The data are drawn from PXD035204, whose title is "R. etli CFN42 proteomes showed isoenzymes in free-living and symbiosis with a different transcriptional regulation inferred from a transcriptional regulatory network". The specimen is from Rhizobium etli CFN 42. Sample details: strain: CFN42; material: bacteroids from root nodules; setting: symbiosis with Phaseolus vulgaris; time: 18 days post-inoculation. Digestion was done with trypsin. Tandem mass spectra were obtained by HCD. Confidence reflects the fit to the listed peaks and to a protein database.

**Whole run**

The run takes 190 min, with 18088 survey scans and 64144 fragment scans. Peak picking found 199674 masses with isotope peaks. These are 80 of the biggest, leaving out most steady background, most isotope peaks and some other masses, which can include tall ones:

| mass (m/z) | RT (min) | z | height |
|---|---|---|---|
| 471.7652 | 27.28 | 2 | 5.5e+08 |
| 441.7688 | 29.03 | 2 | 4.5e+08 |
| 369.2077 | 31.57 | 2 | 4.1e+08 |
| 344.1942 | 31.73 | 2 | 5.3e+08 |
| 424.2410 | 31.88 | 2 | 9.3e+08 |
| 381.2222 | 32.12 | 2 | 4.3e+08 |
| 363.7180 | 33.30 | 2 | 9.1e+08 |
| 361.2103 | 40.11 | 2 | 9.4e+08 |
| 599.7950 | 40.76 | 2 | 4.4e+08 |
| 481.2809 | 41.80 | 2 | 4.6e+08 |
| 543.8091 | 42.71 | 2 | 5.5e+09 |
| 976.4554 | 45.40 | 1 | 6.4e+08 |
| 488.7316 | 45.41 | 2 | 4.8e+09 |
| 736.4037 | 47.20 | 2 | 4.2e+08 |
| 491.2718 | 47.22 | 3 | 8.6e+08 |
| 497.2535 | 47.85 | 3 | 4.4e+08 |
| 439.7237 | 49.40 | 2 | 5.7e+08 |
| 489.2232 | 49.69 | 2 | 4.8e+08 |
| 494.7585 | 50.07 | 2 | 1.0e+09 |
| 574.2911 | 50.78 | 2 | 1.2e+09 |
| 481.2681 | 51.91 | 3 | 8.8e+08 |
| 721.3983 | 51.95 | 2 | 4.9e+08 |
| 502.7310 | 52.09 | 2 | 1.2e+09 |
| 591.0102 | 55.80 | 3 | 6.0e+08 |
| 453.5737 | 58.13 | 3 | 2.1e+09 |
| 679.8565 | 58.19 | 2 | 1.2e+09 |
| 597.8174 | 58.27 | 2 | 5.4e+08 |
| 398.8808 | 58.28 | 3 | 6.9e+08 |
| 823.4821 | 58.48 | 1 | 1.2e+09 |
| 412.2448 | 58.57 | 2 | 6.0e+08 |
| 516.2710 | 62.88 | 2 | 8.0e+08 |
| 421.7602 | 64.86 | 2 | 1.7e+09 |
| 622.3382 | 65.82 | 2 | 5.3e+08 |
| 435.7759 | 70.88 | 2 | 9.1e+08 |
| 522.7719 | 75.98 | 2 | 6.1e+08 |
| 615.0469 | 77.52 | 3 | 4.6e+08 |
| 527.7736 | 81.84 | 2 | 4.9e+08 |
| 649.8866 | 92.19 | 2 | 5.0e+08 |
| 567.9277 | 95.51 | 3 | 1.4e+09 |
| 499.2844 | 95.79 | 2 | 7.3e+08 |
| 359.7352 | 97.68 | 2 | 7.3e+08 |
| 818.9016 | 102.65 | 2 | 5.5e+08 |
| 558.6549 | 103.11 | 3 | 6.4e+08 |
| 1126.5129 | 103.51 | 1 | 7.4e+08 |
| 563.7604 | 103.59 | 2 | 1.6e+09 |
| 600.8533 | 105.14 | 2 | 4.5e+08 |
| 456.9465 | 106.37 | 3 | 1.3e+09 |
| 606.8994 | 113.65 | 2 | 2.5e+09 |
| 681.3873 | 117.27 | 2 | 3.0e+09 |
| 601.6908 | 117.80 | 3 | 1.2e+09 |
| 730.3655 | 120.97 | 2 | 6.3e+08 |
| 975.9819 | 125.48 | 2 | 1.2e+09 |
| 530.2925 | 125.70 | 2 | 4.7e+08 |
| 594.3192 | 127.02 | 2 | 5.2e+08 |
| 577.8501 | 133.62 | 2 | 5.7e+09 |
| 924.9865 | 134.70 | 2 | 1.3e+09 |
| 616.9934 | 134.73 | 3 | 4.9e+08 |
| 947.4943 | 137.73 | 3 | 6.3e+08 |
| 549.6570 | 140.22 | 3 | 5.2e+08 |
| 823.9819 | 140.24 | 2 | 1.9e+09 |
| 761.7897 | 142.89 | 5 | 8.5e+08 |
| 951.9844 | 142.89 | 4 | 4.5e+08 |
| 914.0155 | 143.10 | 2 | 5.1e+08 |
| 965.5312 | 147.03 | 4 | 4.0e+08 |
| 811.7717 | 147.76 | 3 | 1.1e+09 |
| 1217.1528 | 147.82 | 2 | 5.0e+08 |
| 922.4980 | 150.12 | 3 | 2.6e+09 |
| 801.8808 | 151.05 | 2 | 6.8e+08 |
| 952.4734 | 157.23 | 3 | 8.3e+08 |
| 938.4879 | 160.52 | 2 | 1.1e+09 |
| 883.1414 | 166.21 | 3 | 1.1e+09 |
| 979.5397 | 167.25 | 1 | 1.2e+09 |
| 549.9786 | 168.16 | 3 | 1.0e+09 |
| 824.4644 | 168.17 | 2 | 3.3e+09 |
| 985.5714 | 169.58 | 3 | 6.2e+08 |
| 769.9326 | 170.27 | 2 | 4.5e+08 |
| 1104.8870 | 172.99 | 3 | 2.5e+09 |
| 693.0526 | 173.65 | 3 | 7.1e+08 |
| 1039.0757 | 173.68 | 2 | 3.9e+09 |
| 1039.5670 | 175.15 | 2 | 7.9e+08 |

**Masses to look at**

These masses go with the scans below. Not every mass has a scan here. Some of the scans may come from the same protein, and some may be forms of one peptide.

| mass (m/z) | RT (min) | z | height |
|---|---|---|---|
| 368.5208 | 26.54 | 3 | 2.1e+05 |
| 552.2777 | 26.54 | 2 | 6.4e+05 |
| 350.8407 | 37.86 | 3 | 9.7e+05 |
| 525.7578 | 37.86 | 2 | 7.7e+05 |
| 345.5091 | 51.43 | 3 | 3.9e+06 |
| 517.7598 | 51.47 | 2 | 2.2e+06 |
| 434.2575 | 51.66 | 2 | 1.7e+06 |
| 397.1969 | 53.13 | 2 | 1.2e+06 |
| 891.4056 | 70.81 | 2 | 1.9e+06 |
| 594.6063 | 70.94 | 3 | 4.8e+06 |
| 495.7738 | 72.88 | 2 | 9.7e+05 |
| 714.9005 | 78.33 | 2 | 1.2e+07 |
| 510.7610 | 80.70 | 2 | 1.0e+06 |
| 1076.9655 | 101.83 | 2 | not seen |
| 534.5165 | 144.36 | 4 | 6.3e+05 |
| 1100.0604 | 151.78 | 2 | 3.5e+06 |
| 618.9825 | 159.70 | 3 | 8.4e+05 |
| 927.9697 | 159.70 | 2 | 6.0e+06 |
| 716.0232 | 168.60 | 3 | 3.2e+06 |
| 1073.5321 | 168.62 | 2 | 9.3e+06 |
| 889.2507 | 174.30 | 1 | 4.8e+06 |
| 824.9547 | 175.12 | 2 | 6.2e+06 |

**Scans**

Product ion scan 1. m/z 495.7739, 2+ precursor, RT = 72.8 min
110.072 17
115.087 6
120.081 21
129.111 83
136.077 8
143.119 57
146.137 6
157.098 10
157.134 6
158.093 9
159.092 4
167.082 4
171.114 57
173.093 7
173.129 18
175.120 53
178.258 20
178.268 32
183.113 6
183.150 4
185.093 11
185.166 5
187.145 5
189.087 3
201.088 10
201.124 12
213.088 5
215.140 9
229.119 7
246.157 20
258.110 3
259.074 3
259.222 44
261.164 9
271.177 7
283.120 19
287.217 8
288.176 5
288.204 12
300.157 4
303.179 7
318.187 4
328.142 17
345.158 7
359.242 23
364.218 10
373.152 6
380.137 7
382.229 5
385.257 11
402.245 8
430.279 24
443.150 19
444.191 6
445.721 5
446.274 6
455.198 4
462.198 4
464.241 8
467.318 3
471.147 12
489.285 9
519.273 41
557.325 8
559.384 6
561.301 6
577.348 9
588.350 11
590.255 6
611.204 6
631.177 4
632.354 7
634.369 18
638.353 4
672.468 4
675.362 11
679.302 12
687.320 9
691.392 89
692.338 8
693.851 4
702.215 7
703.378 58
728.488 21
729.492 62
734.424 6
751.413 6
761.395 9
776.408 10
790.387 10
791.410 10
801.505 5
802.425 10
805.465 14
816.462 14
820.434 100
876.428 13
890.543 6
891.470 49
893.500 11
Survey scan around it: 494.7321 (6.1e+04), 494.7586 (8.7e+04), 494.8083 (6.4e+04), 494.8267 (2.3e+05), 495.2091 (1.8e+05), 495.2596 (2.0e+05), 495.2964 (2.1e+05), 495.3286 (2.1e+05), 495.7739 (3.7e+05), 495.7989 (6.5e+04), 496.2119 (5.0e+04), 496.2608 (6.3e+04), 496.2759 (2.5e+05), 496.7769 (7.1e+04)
Ions assigned: 175.120 is y1+; 246.157 is y2+; 359.242 is y3+; 430.279 is y4+; 577.348 is y5+; 634.369 is y6+; 691.392 is y7+; 820.434 is y8+; 891.470 is y9+; 171.114 is b2+; 300.157 is b3+; 158.093 is y1-NH3+; 802.425 is y8-H2O+; 143.119 is a2+; 258.110 is int. AEG; 120.081 is Imm-F
Shortlist:
- VAEGGFAIAR: secure, 99%
Source protein: Hypothetical conserved protein (RHE_CH00075, Q2KE35)

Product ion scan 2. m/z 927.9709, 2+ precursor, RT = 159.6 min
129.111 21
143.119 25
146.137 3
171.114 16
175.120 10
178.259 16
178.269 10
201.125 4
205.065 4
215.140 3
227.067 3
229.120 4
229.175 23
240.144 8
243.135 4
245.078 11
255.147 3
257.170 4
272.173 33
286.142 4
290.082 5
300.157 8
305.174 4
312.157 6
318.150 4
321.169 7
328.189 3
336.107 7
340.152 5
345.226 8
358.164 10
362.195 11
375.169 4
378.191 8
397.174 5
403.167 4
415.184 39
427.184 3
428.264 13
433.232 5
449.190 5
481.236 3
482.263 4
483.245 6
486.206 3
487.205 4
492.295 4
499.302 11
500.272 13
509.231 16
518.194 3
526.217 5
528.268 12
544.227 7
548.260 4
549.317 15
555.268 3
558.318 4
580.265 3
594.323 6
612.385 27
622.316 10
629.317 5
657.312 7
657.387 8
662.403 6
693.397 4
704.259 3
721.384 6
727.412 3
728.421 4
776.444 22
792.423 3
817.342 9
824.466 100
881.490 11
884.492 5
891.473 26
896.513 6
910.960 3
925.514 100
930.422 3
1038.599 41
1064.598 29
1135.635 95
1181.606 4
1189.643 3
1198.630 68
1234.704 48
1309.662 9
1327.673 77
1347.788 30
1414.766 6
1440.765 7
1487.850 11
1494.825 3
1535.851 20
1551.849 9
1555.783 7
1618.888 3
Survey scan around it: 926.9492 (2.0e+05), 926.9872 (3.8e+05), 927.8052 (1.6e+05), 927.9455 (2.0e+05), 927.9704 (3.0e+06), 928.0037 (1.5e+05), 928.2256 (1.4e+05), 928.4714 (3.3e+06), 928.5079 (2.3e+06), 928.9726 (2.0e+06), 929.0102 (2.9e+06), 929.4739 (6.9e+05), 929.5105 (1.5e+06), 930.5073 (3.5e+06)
Ions assigned: 175.120 is y1+; 272.173 is y2+; 428.264 is y4+; 499.302 is y5+; 612.385 is y6+; 727.412 is y7+; 824.466 is y8+; 925.514 is y9+; 1038.599 is y10+; 1198.630 is y11+; 1327.673 is y12+; 1440.765 is y13+; 1555.783 is y14+; 171.114 is b2+; 300.157 is b3+; 415.184 is b4+; 528.268 is b5+; 657.312 is b6+; 817.342 is b7+; 930.422 is b8+; 255.147 is y2-NH3+; 1181.606 is y11-NH3+; 1309.662 is y12-H2O+; 397.174 is b4-H2O+; 143.119 is a2+; 500.272 is a5+; 629.317 is a6+; 201.125 is int. DI-CO; 215.140 is int. IT; 227.067 is int. ED-H2O; 229.120 is int. DI; 243.135 is int. IE; 245.078 is int. ED; 290.082 is int. EC(cam); 340.152 is int. IED-H2O; 358.164 is int. IED; 375.169 is int. C(cam)IT; 403.167 is int. IEC(cam); 487.205 is int. EDIE; 518.194 is int. DIEC(cam)
Shortlist:
- GIEDIEC(cam)ITPDLAGVPR: secure, 99%
Source protein: Glutamine synthetase protein (glnA1, Q2KCB4)

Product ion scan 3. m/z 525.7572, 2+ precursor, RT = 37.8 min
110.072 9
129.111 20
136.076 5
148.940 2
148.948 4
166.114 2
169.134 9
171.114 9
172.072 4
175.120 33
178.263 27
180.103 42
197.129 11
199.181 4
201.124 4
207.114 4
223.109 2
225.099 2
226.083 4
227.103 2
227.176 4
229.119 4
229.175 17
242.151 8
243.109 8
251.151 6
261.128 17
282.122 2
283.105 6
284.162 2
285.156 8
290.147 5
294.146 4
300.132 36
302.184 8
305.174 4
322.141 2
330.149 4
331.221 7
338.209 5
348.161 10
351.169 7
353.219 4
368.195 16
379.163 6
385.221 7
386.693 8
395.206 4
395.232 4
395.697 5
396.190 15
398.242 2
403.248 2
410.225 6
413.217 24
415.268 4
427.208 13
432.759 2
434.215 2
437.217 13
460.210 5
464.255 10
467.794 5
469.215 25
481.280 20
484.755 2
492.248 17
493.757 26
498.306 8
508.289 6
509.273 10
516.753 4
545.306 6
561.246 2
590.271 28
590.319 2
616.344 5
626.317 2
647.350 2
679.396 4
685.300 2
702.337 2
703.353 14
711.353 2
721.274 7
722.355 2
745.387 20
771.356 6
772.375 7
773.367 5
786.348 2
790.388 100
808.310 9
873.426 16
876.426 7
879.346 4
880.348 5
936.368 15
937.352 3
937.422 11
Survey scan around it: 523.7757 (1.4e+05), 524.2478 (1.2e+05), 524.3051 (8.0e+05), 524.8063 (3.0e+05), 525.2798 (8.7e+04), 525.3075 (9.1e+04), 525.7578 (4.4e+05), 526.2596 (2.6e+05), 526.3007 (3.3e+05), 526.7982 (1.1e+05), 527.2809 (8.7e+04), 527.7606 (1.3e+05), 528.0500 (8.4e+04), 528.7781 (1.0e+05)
Ions assigned: 175.120 is y1+; 290.147 is y2+; 427.208 is y3+; 590.271 is y4+; 703.353 is y5+; 790.388 is y6+; 395.697 is y6++; 937.422 is y7+; 469.215 is y7++; 261.128 is b2+; 348.161 is b3+; 772.375 is y6-H2O+; 773.367 is y6-NH3+; 386.693 is y6-H2O++; 873.426 is y7-CH4SO+; 437.217 is y7-CH4SO++; 460.210 is y7-H2O++; 197.129 is b2-CH4SO+; 284.162 is b3-CH4SO+; 330.149 is b3-H2O+; 493.757 is prec-CH4SO++; 516.753 is prec-H2O++; 110.072 is Imm-H; 136.076 is Imm-Y
Shortlist:
- IM(ox)SLYHDR: secure, 99%
Source protein: Glutamine synthetase protein (glnA1, Q2KCB4)

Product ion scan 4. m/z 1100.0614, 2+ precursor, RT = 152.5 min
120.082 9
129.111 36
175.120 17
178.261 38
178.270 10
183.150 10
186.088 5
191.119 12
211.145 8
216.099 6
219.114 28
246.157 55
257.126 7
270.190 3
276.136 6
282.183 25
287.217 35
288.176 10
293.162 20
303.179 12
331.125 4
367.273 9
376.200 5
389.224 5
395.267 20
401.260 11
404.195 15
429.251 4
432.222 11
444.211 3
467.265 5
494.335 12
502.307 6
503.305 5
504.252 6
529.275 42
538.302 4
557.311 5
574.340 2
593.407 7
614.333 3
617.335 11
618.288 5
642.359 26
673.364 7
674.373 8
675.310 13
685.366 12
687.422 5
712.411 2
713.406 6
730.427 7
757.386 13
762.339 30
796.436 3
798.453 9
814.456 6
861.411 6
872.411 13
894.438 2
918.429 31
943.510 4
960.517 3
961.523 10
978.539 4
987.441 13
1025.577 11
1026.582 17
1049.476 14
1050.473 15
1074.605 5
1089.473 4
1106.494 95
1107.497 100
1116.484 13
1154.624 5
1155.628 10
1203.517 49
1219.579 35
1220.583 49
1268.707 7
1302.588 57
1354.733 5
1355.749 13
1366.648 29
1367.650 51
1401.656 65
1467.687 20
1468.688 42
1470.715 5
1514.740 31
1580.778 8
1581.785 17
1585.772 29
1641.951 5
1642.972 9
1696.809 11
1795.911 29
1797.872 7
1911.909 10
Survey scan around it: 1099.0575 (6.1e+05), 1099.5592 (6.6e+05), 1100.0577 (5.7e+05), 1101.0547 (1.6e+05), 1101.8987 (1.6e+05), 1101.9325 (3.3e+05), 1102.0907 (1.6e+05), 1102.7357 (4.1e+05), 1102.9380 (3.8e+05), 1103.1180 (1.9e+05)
Ions assigned: 175.120 is y1+; 246.157 is y2+; 432.222 is y4+; 529.275 is y5+; 642.359 is y6+; 757.386 is y7+; 872.411 is y8+; 987.441 is y9+; 1116.484 is y10+; 1203.517 is y11+; 1302.588 is y12+; 1401.656 is y13+; 1514.740 is y14+; 1585.772 is y15+; 1795.911 is y17+; 219.114 is b2+; 276.136 is b3+; 404.195 is b4+; 614.333 is b6+; 685.366 is b7+; 798.453 is b8+; 191.119 is a2+; 376.200 is a4+; 257.126 is int. AGQ; 282.183 is int. PIA; 395.267 is int. PIAI; 494.335 is int. PIAIV; 593.407 is int. PIAIVV; 120.082 is Imm-F
Shortlist:
- FAGQPIAIVVSEDDDIPADAR: probable, 90%
Source protein: Probable sugar ABC transporter, ATP-binding protein (RHE_PB00021, Q2K1U9)

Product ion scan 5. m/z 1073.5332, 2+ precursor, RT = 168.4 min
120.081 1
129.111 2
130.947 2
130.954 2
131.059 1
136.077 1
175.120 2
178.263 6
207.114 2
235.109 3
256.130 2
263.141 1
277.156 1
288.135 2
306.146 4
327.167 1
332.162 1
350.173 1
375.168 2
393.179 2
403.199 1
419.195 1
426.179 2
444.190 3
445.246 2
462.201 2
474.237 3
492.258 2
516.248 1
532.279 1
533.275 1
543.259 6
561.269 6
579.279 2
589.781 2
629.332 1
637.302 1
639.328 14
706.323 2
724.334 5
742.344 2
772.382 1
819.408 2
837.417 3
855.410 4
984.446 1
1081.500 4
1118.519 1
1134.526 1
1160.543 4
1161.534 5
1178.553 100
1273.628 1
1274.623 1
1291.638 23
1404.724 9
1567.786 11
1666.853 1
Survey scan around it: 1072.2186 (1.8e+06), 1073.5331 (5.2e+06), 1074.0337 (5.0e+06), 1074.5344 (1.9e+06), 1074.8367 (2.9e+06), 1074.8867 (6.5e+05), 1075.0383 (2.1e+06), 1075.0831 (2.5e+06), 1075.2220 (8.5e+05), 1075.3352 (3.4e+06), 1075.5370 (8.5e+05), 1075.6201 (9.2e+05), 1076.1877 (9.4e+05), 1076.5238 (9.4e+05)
Ions assigned: 175.120 is y1+; 492.258 is y4+; 639.328 is y5+; 984.446 is y8+; 1081.500 is y9+; 1178.553 is y10+; 589.781 is y10++; 1404.724 is y12+; 1567.786 is y13+; 1666.853 is y14+; 235.109 is b2+; 306.146 is b3+; 393.179 is b4+; 579.279 is b6+; 742.344 is b7+; 1160.543 is y10-H2O+; 1161.534 is y10-NH3+; 288.135 is b3-H2O+; 375.168 is b4-H2O+; 462.201 is b5-H2O+; 561.269 is b6-H2O+; 724.334 is b7-H2O+; 837.417 is b8-H2O+; 207.114 is a2+; 263.141 is int. VY; 277.156 is int. YI; 332.162 is int. SVY-H2O; 350.173 is int. SVY; 120.081 is Imm-F; 136.077 is Imm-Y
Shortlist:
- SFASSVYILPPETDFGPYR: secure, 99%
Source protein: Hypothetical conserved protein (RHE_CH01978, Q2K8S3)

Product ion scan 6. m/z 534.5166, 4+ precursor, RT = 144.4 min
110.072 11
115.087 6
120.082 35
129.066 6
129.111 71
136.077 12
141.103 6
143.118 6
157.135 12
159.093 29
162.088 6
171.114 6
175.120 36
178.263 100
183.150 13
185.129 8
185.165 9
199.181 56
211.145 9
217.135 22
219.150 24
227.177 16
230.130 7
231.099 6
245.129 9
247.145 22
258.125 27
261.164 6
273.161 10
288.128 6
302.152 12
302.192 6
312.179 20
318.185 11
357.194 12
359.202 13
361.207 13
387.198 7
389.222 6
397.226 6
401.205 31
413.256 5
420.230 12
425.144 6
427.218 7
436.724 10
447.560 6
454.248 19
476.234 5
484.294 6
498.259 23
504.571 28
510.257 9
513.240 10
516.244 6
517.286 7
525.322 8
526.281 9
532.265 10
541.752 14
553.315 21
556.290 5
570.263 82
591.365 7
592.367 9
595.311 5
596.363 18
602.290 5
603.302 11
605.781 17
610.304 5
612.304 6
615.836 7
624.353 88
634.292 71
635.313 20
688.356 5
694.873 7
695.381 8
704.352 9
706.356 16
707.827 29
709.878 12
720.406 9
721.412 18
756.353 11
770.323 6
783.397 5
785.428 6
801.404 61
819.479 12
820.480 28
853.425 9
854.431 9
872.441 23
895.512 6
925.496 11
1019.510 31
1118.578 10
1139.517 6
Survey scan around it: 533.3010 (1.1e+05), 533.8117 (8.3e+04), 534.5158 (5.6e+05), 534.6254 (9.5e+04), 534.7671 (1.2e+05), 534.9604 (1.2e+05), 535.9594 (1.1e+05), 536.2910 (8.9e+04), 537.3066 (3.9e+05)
Ions assigned: 175.120 is y1+; 312.179 is y2+; 498.259 is y3+; 635.313 is y4+; 706.356 is y5+; 853.425 is y6+; 427.218 is y6++; 513.240 is y8++; 541.752 is y9++; 1139.517 is y10+; 570.263 is y10++; 605.781 is y11++; 634.292 is y12++; 707.827 is y13++; 756.353 is y14++; 504.571 is y14+++; 510.257 is y19++++; 211.145 is b2+; 397.226 is b3+; 454.248 is b4+; 553.315 is b5+; 624.353 is b6+; 721.412 is b7+; 925.496 is b9+; 183.150 is a2+; 525.322 is a5+; 129.066 is int. GA; 143.118 is int. VA-CO; 171.114 is int. VA; 217.135 is int. PF-CO; 245.129 is int. PF; 302.152 is int. PFG; 357.194 is int. LWG; 110.072 is Imm-H; 120.082 is Imm-F; 159.093 is Imm-W; 854.431 is y6+ iso1
Shortlist:
- PLWGVAPFGAGGGDFAHWHR: secure, 99%
Source protein: Hypothetical conserved protein (RHE_CH00075, Q2KE35)

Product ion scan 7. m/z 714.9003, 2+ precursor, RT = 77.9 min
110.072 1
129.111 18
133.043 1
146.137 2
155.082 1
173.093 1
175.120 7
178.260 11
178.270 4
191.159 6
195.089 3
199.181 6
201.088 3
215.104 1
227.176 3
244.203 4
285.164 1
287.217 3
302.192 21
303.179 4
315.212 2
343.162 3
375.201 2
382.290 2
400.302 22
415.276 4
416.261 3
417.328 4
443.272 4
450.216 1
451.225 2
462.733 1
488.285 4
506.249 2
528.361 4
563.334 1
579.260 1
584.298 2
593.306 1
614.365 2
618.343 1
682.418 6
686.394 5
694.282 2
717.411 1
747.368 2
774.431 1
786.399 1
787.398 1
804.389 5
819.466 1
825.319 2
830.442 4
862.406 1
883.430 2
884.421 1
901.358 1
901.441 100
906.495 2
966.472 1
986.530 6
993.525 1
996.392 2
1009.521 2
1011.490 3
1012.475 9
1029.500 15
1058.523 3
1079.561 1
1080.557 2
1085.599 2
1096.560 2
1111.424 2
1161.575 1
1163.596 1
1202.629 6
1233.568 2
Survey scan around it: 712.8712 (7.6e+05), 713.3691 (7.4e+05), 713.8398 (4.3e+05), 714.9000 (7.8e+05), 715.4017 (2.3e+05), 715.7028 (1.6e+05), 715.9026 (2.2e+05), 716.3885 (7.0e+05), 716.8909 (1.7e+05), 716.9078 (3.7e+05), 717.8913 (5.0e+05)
Ions assigned: nothing assigned
Shortlist: no confident match

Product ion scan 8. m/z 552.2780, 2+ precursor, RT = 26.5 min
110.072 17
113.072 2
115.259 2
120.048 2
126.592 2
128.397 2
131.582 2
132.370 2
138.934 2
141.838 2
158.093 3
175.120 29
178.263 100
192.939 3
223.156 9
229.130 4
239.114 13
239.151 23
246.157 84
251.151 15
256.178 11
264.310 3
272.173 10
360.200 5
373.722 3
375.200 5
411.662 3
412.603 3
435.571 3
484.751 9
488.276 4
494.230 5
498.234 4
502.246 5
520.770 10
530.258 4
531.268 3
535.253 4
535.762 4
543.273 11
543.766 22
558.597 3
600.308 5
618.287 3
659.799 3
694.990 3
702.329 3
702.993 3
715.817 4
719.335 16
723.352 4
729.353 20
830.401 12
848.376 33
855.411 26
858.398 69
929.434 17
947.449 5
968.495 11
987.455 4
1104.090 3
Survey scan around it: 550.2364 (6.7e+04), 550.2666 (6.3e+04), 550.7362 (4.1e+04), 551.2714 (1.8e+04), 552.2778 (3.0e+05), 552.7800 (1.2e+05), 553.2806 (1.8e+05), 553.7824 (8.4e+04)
Ions assigned: 175.120 is y1+; 246.157 is y2+; 375.200 is y3+; 618.287 is y5+; 719.335 is y6+; 848.376 is y7+; 256.178 is b2+; 600.308 is b5+; 729.353 is b6+; 858.398 is b7+; 929.434 is b8+; 158.093 is y1-NH3+; 229.130 is y2-NH3+; 987.455 is y8-NH3+; 494.230 is y8-NH3++; 239.151 is b2-NH3+; 830.401 is a7+; 543.273 is prec-H2O++; 543.766 is prec-NH3++
Shortlist:
- VRETNEEAR: secure, 99%
Source protein: Hypothetical conserved protein (RHE_CH00075, Q2KE35)

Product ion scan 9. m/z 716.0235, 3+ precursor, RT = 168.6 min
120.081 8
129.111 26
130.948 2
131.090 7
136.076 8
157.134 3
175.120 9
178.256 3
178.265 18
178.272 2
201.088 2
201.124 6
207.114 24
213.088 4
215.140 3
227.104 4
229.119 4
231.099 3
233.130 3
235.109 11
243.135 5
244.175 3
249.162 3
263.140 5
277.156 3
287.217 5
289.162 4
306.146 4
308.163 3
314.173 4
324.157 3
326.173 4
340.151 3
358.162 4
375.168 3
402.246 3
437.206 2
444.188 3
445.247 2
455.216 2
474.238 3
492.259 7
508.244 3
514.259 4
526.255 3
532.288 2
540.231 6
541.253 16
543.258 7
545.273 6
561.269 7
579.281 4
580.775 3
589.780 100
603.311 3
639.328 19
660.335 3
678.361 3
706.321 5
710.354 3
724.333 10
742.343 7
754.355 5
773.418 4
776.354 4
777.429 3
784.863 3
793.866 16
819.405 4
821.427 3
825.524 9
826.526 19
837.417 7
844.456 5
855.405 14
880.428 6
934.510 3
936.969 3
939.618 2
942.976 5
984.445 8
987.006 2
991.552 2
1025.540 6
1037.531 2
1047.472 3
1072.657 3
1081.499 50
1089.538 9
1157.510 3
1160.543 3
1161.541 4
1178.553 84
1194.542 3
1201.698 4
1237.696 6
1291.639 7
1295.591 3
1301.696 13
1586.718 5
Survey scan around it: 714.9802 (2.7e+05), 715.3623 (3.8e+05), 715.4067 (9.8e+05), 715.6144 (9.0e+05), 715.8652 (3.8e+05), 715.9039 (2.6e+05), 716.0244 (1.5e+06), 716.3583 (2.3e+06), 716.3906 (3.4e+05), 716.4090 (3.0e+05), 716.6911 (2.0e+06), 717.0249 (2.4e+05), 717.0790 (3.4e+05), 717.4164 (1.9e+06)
The same neutral mass as scan 5, in a different charge state and at about the same time. Recurring here: scan 5's b7+, y1+, y4+, y5+, y8+, y9+, y10+ and y10++.
Ions assigned: 175.120 is y1+; 492.259 is y4+; 639.328 is y5+; 754.355 is y6+; 855.405 is y7+; 984.445 is y8+; 1081.499 is y9+; 541.253 is y9++; 1178.553 is y10+; 589.780 is y10++; 235.109 is b2+; 306.146 is b3+; 579.281 is b6+; 742.343 is b7+; 1160.543 is y10-H2O+; 580.775 is y10-H2O++; 375.168 is b4-H2O+; 561.269 is b6-H2O+; 724.333 is b7-H2O+; 837.417 is b8-H2O+; 207.114 is a2+; 710.354 is prec-NH3+++; 213.088 is int. ET-H2O; 227.104 is int. PE; 231.099 is int. ET; 249.162 is int. YI-CO; 263.140 is int. VY; 277.156 is int. YI; 324.157 is int. PPE; 437.206 is int. SSVY; 540.231 is int. PPETD; 120.081 is Imm-F; 136.076 is Imm-Y; 1161.541 is y10-H2O+ iso1
Shortlist:
- SFASSVYILPPETDFGPYR: secure, 99%
Source protein: Hypothetical conserved protein (RHE_CH01978, Q2K8S3)

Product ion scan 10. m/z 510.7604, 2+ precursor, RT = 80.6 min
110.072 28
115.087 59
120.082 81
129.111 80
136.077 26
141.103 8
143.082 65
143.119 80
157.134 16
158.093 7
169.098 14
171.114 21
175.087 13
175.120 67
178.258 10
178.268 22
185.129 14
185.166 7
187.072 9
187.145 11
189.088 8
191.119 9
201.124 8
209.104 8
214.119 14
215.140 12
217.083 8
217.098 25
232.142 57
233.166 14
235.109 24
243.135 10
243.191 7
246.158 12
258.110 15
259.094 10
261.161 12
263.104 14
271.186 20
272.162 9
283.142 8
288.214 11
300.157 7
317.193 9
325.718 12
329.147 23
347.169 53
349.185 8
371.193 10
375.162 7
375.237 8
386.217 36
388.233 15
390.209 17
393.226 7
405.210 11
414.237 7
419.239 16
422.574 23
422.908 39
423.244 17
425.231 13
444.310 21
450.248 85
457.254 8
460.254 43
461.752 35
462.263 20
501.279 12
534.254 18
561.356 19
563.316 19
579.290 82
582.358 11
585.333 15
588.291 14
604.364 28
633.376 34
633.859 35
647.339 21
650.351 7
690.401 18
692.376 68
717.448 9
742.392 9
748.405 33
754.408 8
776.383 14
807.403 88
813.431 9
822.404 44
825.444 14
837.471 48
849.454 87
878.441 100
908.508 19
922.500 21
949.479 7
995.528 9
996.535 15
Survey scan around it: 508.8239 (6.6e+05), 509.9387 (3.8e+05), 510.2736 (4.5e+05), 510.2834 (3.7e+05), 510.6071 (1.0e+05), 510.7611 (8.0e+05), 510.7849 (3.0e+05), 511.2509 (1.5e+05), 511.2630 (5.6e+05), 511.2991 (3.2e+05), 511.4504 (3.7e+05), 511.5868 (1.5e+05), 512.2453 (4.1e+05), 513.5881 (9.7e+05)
Ions assigned: 175.120 is y1+; 246.158 is y2+; 393.226 is y3+; 450.248 is y4+; 579.290 is y5+; 692.376 is y6+; 807.403 is y7+; 878.441 is y8+; 949.479 is y9+; 143.082 is b2+; 214.119 is b3+; 329.147 is b4+; 158.093 is y1-NH3+; 115.087 is a2+; 258.110 is int. AAD; 300.157 is int. ADL; 371.193 is int. AADL; 120.082 is Imm-F
Shortlist:
- AAADLEGFAR: secure, 99%
Source protein: Hypothetical conserved protein (RHE_CH00075, Q2KE35)

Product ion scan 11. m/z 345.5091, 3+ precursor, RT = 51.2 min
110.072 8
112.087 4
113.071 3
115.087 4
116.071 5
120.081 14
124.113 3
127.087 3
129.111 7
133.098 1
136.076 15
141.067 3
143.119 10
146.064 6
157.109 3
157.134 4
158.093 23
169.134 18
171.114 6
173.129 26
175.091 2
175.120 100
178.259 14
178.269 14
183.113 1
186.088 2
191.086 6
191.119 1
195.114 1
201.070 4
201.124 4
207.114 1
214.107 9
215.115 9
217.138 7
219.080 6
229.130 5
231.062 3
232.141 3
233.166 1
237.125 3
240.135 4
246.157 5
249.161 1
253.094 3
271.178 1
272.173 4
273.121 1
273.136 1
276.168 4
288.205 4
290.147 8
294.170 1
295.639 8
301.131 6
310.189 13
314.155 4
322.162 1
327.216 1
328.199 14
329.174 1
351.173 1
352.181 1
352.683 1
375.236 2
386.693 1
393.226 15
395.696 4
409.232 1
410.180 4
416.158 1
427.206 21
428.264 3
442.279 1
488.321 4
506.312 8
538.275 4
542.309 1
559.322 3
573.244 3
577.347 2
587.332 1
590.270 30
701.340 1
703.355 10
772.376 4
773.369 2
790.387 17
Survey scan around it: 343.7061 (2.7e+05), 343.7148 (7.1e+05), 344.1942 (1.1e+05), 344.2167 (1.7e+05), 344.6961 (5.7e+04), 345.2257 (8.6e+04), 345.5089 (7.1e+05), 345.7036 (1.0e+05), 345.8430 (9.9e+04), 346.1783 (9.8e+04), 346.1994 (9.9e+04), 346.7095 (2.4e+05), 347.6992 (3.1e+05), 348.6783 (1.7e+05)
Compared with scan 3, the neutral mass is about 15.99 Da lighter. Shared peaks include scan 3's y1+, y2+, y3+, y4+, y5+, y6+ and y6++.
Ions assigned: 175.120 is y1+; 290.147 is y2+; 427.206 is y3+; 214.107 is y3++; 590.270 is y4+; 295.639 is y4++; 703.355 is y5+; 352.181 is y5++; 790.387 is y6+; 395.696 is y6++; 157.109 is y1-H2O+; 158.093 is y1-NH3+; 273.121 is y2-NH3+; 410.180 is y3-NH3+; 573.244 is y4-NH3+; 772.376 is y6-H2O+; 386.693 is y6-H2O++; 314.155 is b3-H2O+; 217.138 is a2+; 173.129 is int. SL-CO; 183.113 is int. SL-H2O; 191.086 is int. MS-CO; 201.070 is int. MS-H2O; 201.124 is int. SL; 219.080 is int. MS; 253.094 is int. HD; 273.136 is int. YH-CO; 301.131 is int. YH; 416.158 is int. YHD; 110.072 is Imm-H; 112.087 is Imm-R-NH3; 136.076 is Imm-Y
Shortlist:
- IMSLYHDR: secure, 99%
Source protein: Glutamine synthetase protein (glnA1, Q2KCB4)

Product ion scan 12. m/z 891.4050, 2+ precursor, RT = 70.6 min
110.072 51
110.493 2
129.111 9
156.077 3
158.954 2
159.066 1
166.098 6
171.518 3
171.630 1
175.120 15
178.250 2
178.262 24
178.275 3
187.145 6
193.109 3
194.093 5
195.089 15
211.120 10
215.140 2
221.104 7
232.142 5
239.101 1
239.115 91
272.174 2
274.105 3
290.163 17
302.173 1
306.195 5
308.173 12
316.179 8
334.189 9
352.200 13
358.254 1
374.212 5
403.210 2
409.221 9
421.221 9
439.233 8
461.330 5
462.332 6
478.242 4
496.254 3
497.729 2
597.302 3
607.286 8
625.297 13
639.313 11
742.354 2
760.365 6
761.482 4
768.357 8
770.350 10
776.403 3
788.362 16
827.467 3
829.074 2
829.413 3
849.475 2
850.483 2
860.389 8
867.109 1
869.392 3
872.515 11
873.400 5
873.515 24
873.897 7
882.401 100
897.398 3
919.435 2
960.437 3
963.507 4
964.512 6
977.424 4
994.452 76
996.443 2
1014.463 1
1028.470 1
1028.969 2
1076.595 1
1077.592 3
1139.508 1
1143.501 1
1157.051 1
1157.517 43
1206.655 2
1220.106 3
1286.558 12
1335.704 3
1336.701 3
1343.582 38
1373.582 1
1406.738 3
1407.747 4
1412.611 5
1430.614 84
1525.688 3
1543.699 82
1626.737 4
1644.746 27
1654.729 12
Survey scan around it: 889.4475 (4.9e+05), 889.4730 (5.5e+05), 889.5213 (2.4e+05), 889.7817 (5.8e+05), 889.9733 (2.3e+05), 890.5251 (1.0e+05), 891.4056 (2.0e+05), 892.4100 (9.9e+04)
Ions assigned: 175.120 is y1+; 409.221 is y3+; 639.313 is y5+; 768.357 is y6+; 897.398 is y7+; 994.452 is y8+; 497.729 is y8++; 1157.517 is y9+; 1286.558 is y10+; 1343.582 is y11+; 1430.614 is y12+; 1543.699 is y13+; 1644.746 is y14+; 239.115 is b2+; 352.200 is b3+; 439.233 is b4+; 496.254 is b5+; 625.297 is b6+; 788.362 is b7+; 1014.463 is b9+; 1143.501 is b10+; 1373.582 is b12+; 977.424 is y8-NH3+; 1139.508 is y9-H2O+; 1412.611 is y12-H2O+; 1525.688 is y13-H2O+; 1626.737 is y14-H2O+; 221.104 is b2-H2O+; 334.189 is b3-H2O+; 421.221 is b4-H2O+; 478.242 is b5-H2O+; 607.286 is b6-H2O+; 770.350 is b7-H2O+; 996.443 is b9-H2O+; 211.120 is a2+; 597.302 is a6+; 760.365 is a7+; 882.401 is prec-H2O++; 187.145 is int. TI-CO; 215.140 is int. TI; 274.105 is int. SGE; 302.173 is int. TIS; 110.072 is Imm-H
Shortlist:
- HTISGEYPEETESFR: secure, 99%
Source protein: Glutamine synthetase protein (glnA1, Q2KCB4)

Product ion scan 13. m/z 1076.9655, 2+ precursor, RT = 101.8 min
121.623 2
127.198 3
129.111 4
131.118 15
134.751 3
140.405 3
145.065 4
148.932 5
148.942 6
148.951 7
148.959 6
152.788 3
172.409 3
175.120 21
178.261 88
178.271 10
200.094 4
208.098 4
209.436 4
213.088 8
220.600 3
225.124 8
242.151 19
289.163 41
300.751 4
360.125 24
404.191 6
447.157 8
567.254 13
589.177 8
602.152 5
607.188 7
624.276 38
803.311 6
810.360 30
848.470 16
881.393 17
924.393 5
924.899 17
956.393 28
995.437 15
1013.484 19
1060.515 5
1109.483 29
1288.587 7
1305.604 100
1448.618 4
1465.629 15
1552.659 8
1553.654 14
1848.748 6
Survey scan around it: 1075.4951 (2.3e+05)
Ions assigned: 175.120 is y1+; 289.163 is y2+; 404.191 is y3+; 567.254 is y4+; 624.276 is y5+; 810.360 is y6+; 881.393 is y7+; 995.437 is y8+; 1109.483 is y9+; 1305.604 is y11+; 1465.629 is y12+; 1552.659 is y13+; 956.393 is y16++; 242.151 is b2+; 1288.587 is y11-NH3+; 1448.618 is y12-NH3+; 924.393 is y16-CH4SO++; 225.124 is b2-NH3+; 213.088 is int. PD; 360.125 is int. PDM(ox); 447.157 is int. PDM(ox)S; 607.188 is int. PDM(ox)SC(cam); 1553.654 is y13+ iso1
Shortlist:
- LQPDM(ox)SC(cam)PVNNAWGYDNR: secure, 99%
Source protein: Glutamine synthetase protein (glnA1, Q2KCB4)

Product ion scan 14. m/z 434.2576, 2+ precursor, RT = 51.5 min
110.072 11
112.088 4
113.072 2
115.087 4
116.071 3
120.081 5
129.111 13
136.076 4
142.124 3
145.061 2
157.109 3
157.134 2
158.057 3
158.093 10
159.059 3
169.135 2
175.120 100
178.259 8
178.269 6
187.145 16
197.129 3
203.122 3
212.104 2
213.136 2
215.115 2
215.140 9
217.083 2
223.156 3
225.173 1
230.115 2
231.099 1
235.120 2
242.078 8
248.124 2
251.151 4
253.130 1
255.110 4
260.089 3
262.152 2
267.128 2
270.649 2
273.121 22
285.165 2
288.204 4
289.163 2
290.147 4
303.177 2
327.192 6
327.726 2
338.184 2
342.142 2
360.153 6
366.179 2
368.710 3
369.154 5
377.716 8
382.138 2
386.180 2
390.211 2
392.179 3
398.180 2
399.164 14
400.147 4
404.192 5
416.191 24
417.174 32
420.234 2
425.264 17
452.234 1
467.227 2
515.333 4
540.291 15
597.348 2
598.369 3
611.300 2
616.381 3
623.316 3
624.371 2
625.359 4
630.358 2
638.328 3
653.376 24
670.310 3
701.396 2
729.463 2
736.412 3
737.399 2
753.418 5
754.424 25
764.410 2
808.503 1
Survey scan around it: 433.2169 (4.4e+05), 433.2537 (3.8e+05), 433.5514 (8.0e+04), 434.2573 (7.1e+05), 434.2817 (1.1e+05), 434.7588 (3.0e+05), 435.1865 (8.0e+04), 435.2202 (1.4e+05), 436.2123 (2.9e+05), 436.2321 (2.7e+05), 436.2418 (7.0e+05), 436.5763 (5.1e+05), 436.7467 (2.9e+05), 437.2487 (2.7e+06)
Ions assigned: 175.120 is y1+; 288.204 is y2+; 425.264 is y3+; 540.291 is y4+; 270.649 is y4++; 653.376 is y5+; 327.192 is y5++; 754.424 is y6+; 377.716 is y6++; 215.140 is b2+; 157.109 is y1-H2O+; 158.093 is y1-NH3+; 736.412 is y6-H2O+; 737.399 is y6-NH3+; 368.710 is y6-H2O++; 197.129 is b2-H2O+; 187.145 is a2+; 223.156 is int. HI-CO; 251.151 is int. HI; 366.179 is int. LDH; 467.227 is int. TLDH; 110.072 is Imm-H; 112.088 is Imm-R-NH3
Shortlist:
- ITLDHIR: secure, 99%
Source protein: Probable sugar ABC transporter, ATP-binding protein (RHE_PB00021, Q2K1U9)

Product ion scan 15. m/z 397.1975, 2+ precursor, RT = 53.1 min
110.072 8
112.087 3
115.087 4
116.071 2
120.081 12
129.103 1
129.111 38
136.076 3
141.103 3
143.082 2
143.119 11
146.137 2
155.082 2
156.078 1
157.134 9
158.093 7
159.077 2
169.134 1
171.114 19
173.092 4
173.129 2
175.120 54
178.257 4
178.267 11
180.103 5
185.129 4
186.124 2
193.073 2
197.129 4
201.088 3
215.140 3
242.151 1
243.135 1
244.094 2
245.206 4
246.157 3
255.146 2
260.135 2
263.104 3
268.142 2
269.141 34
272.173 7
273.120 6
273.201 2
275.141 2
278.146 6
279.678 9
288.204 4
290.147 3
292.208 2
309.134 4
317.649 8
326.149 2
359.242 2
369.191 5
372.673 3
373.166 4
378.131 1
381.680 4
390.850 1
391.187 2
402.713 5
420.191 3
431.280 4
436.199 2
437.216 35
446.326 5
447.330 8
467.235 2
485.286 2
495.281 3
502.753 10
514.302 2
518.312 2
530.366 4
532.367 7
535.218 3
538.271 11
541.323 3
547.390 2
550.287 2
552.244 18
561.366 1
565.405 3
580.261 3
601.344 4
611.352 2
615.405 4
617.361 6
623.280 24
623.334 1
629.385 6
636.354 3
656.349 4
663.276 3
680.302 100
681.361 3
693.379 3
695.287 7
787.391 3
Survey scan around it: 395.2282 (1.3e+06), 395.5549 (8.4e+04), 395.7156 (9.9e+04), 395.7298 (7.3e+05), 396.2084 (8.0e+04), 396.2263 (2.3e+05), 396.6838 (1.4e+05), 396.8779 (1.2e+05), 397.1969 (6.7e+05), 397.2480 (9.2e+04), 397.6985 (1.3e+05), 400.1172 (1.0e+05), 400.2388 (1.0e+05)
Ions assigned: 175.120 is y1+; 290.147 is y2+; 437.216 is y3+; 552.244 is y4+; 623.280 is y5+; 680.302 is y6+; 171.114 is b2+; 242.151 is b3+; 158.093 is y1-NH3+; 273.120 is y2-NH3+; 420.191 is y3-NH3+; 535.218 is y4-NH3+; 663.276 is y6-NH3+; 143.119 is a2+; 244.094 is int. GAD; 263.104 is int. DF; 378.131 is int. DFD; 112.087 is Imm-R-NH3; 120.081 is Imm-F
Shortlist:
- LGADFDR: secure, 99%
Source protein: Hypothetical conserved protein (RHE_CH00075, Q2KE35)

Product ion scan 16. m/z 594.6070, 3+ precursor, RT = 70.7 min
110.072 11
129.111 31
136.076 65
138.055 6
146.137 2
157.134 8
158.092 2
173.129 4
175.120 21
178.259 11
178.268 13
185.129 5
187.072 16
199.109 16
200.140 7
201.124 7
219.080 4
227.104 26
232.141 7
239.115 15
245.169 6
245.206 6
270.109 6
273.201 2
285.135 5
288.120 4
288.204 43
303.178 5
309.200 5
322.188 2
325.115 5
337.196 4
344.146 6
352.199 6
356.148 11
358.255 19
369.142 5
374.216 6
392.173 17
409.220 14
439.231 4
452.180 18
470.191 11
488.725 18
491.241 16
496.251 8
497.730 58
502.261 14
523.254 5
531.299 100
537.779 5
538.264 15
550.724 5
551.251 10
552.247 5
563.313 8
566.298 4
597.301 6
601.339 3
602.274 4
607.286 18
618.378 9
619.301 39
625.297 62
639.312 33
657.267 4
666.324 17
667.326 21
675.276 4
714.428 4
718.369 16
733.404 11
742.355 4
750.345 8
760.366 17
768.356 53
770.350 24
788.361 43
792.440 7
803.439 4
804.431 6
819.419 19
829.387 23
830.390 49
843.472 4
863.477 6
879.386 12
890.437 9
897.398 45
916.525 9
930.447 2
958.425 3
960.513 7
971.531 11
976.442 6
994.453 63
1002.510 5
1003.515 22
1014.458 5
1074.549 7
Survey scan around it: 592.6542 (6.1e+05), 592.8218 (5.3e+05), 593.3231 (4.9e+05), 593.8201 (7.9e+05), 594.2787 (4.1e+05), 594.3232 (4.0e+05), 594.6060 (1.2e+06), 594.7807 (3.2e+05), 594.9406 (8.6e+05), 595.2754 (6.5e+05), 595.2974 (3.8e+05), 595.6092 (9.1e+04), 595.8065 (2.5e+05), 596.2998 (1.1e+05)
Same neutral mass as scan 12, at another charge and at about the same time. Recurring here: scan 12's b9+, y1+, y3+, y5+, y6+, y7+, y8+ and y8++.
Ions assigned: 175.120 is y1+; 322.188 is y2+; 409.220 is y3+; 538.264 is y4+; 639.312 is y5+; 768.356 is y6+; 897.398 is y7+; 994.453 is y8+; 497.730 is y8++; 239.115 is b2+; 352.199 is b3+; 439.231 is b4+; 496.251 is b5+; 625.297 is b6+; 788.361 is b7+; 1014.458 is b9+; 158.092 is y1-NH3+; 750.345 is y6-H2O+; 879.386 is y7-H2O+; 976.442 is y8-H2O+; 488.725 is y8-H2O++; 607.286 is b6-H2O+; 770.350 is b7-H2O+; 597.301 is a6+; 760.366 is a7+; 173.129 is int. IS-CO; 187.072 is int. GE; 199.109 is int. PE-CO; 201.124 is int. IS; 227.104 is int. PE; 356.148 is int. PEE; 110.072 is Imm-H; 136.076 is Imm-Y
Shortlist:
- HTISGEYPEETESFR: secure, 99%
Source protein: Glutamine synthetase protein (glnA1, Q2KCB4)

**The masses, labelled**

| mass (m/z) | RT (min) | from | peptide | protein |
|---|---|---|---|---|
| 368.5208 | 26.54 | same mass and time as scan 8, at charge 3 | VRETNEEAR | Hypothetical conserved protein (Q2KE35) |
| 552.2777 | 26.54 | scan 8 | VRETNEEAR | Hypothetical conserved protein (Q2KE35) |
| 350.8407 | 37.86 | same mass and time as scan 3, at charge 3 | IM(ox)SLYHDR | glnA1 |
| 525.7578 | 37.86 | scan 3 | IM(ox)SLYHDR | glnA1 |
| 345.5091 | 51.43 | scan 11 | IMSLYHDR | glnA1 |
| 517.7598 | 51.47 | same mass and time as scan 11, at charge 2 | IMSLYHDR | glnA1 |
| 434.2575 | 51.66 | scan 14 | ITLDHIR | Probable sugar ABC transporter, ATP-binding protein (Q2K1U9) |
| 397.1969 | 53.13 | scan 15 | LGADFDR | Hypothetical conserved protein (Q2KE35) |
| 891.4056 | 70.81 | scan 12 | HTISGEYPEETESFR | glnA1 |
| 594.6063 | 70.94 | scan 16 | HTISGEYPEETESFR | glnA1 |
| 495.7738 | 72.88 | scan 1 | VAEGGFAIAR | Hypothetical conserved protein (Q2KE35) |
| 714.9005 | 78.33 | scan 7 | unknown | - |
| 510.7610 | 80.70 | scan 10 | AAADLEGFAR | Hypothetical conserved protein (Q2KE35) |
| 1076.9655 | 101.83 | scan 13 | LQPDM(ox)SC(cam)PVNNAWGYDNR | glnA1 |
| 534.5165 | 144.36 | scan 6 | PLWGVAPFGAGGGDFAHWHR | Hypothetical conserved protein (Q2KE35) |
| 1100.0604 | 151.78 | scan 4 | FAGQPIAIVVSEDDDIPADAR | Probable sugar ABC transporter, ATP-binding protein (Q2K1U9) |
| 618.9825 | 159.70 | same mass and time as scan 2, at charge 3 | GIEDIEC(cam)ITPDLAGVPR | glnA1 |
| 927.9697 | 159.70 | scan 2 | GIEDIEC(cam)ITPDLAGVPR | glnA1 |
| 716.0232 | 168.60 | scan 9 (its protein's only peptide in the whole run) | SFASSVYILPPETDFGPYR | Hypothetical conserved protein (Q2K8S3) (rests on one peptide) |
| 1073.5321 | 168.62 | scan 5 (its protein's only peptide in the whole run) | SFASSVYILPPETDFGPYR | Hypothetical conserved protein (Q2K8S3) (rests on one peptide) |
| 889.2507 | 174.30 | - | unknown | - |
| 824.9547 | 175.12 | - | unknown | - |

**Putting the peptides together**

- Scans 1, 6, 8, 10 and 15: 5 peptides of Hypothetical conserved protein (RHE_CH00075, Q2KE35). These scans cover residues 56-85, 172-178, 439-447 and 490-499 of its 618 residues.
- Scans 2, 3, 11, 12, 13 and 16: 4 peptides of Glutamine synthetase protein (glnA1, Q2KCB4). These scans cover residues 44-60, 84-98, 151-158 and 342-359 of its 478 residues.
- Scans 4 and 14: 2 peptides of Probable sugar ABC transporter, ATP-binding protein (RHE_PB00021, Q2K1U9). These scans cover residues 4-10 and 315-335 of its 356 residues.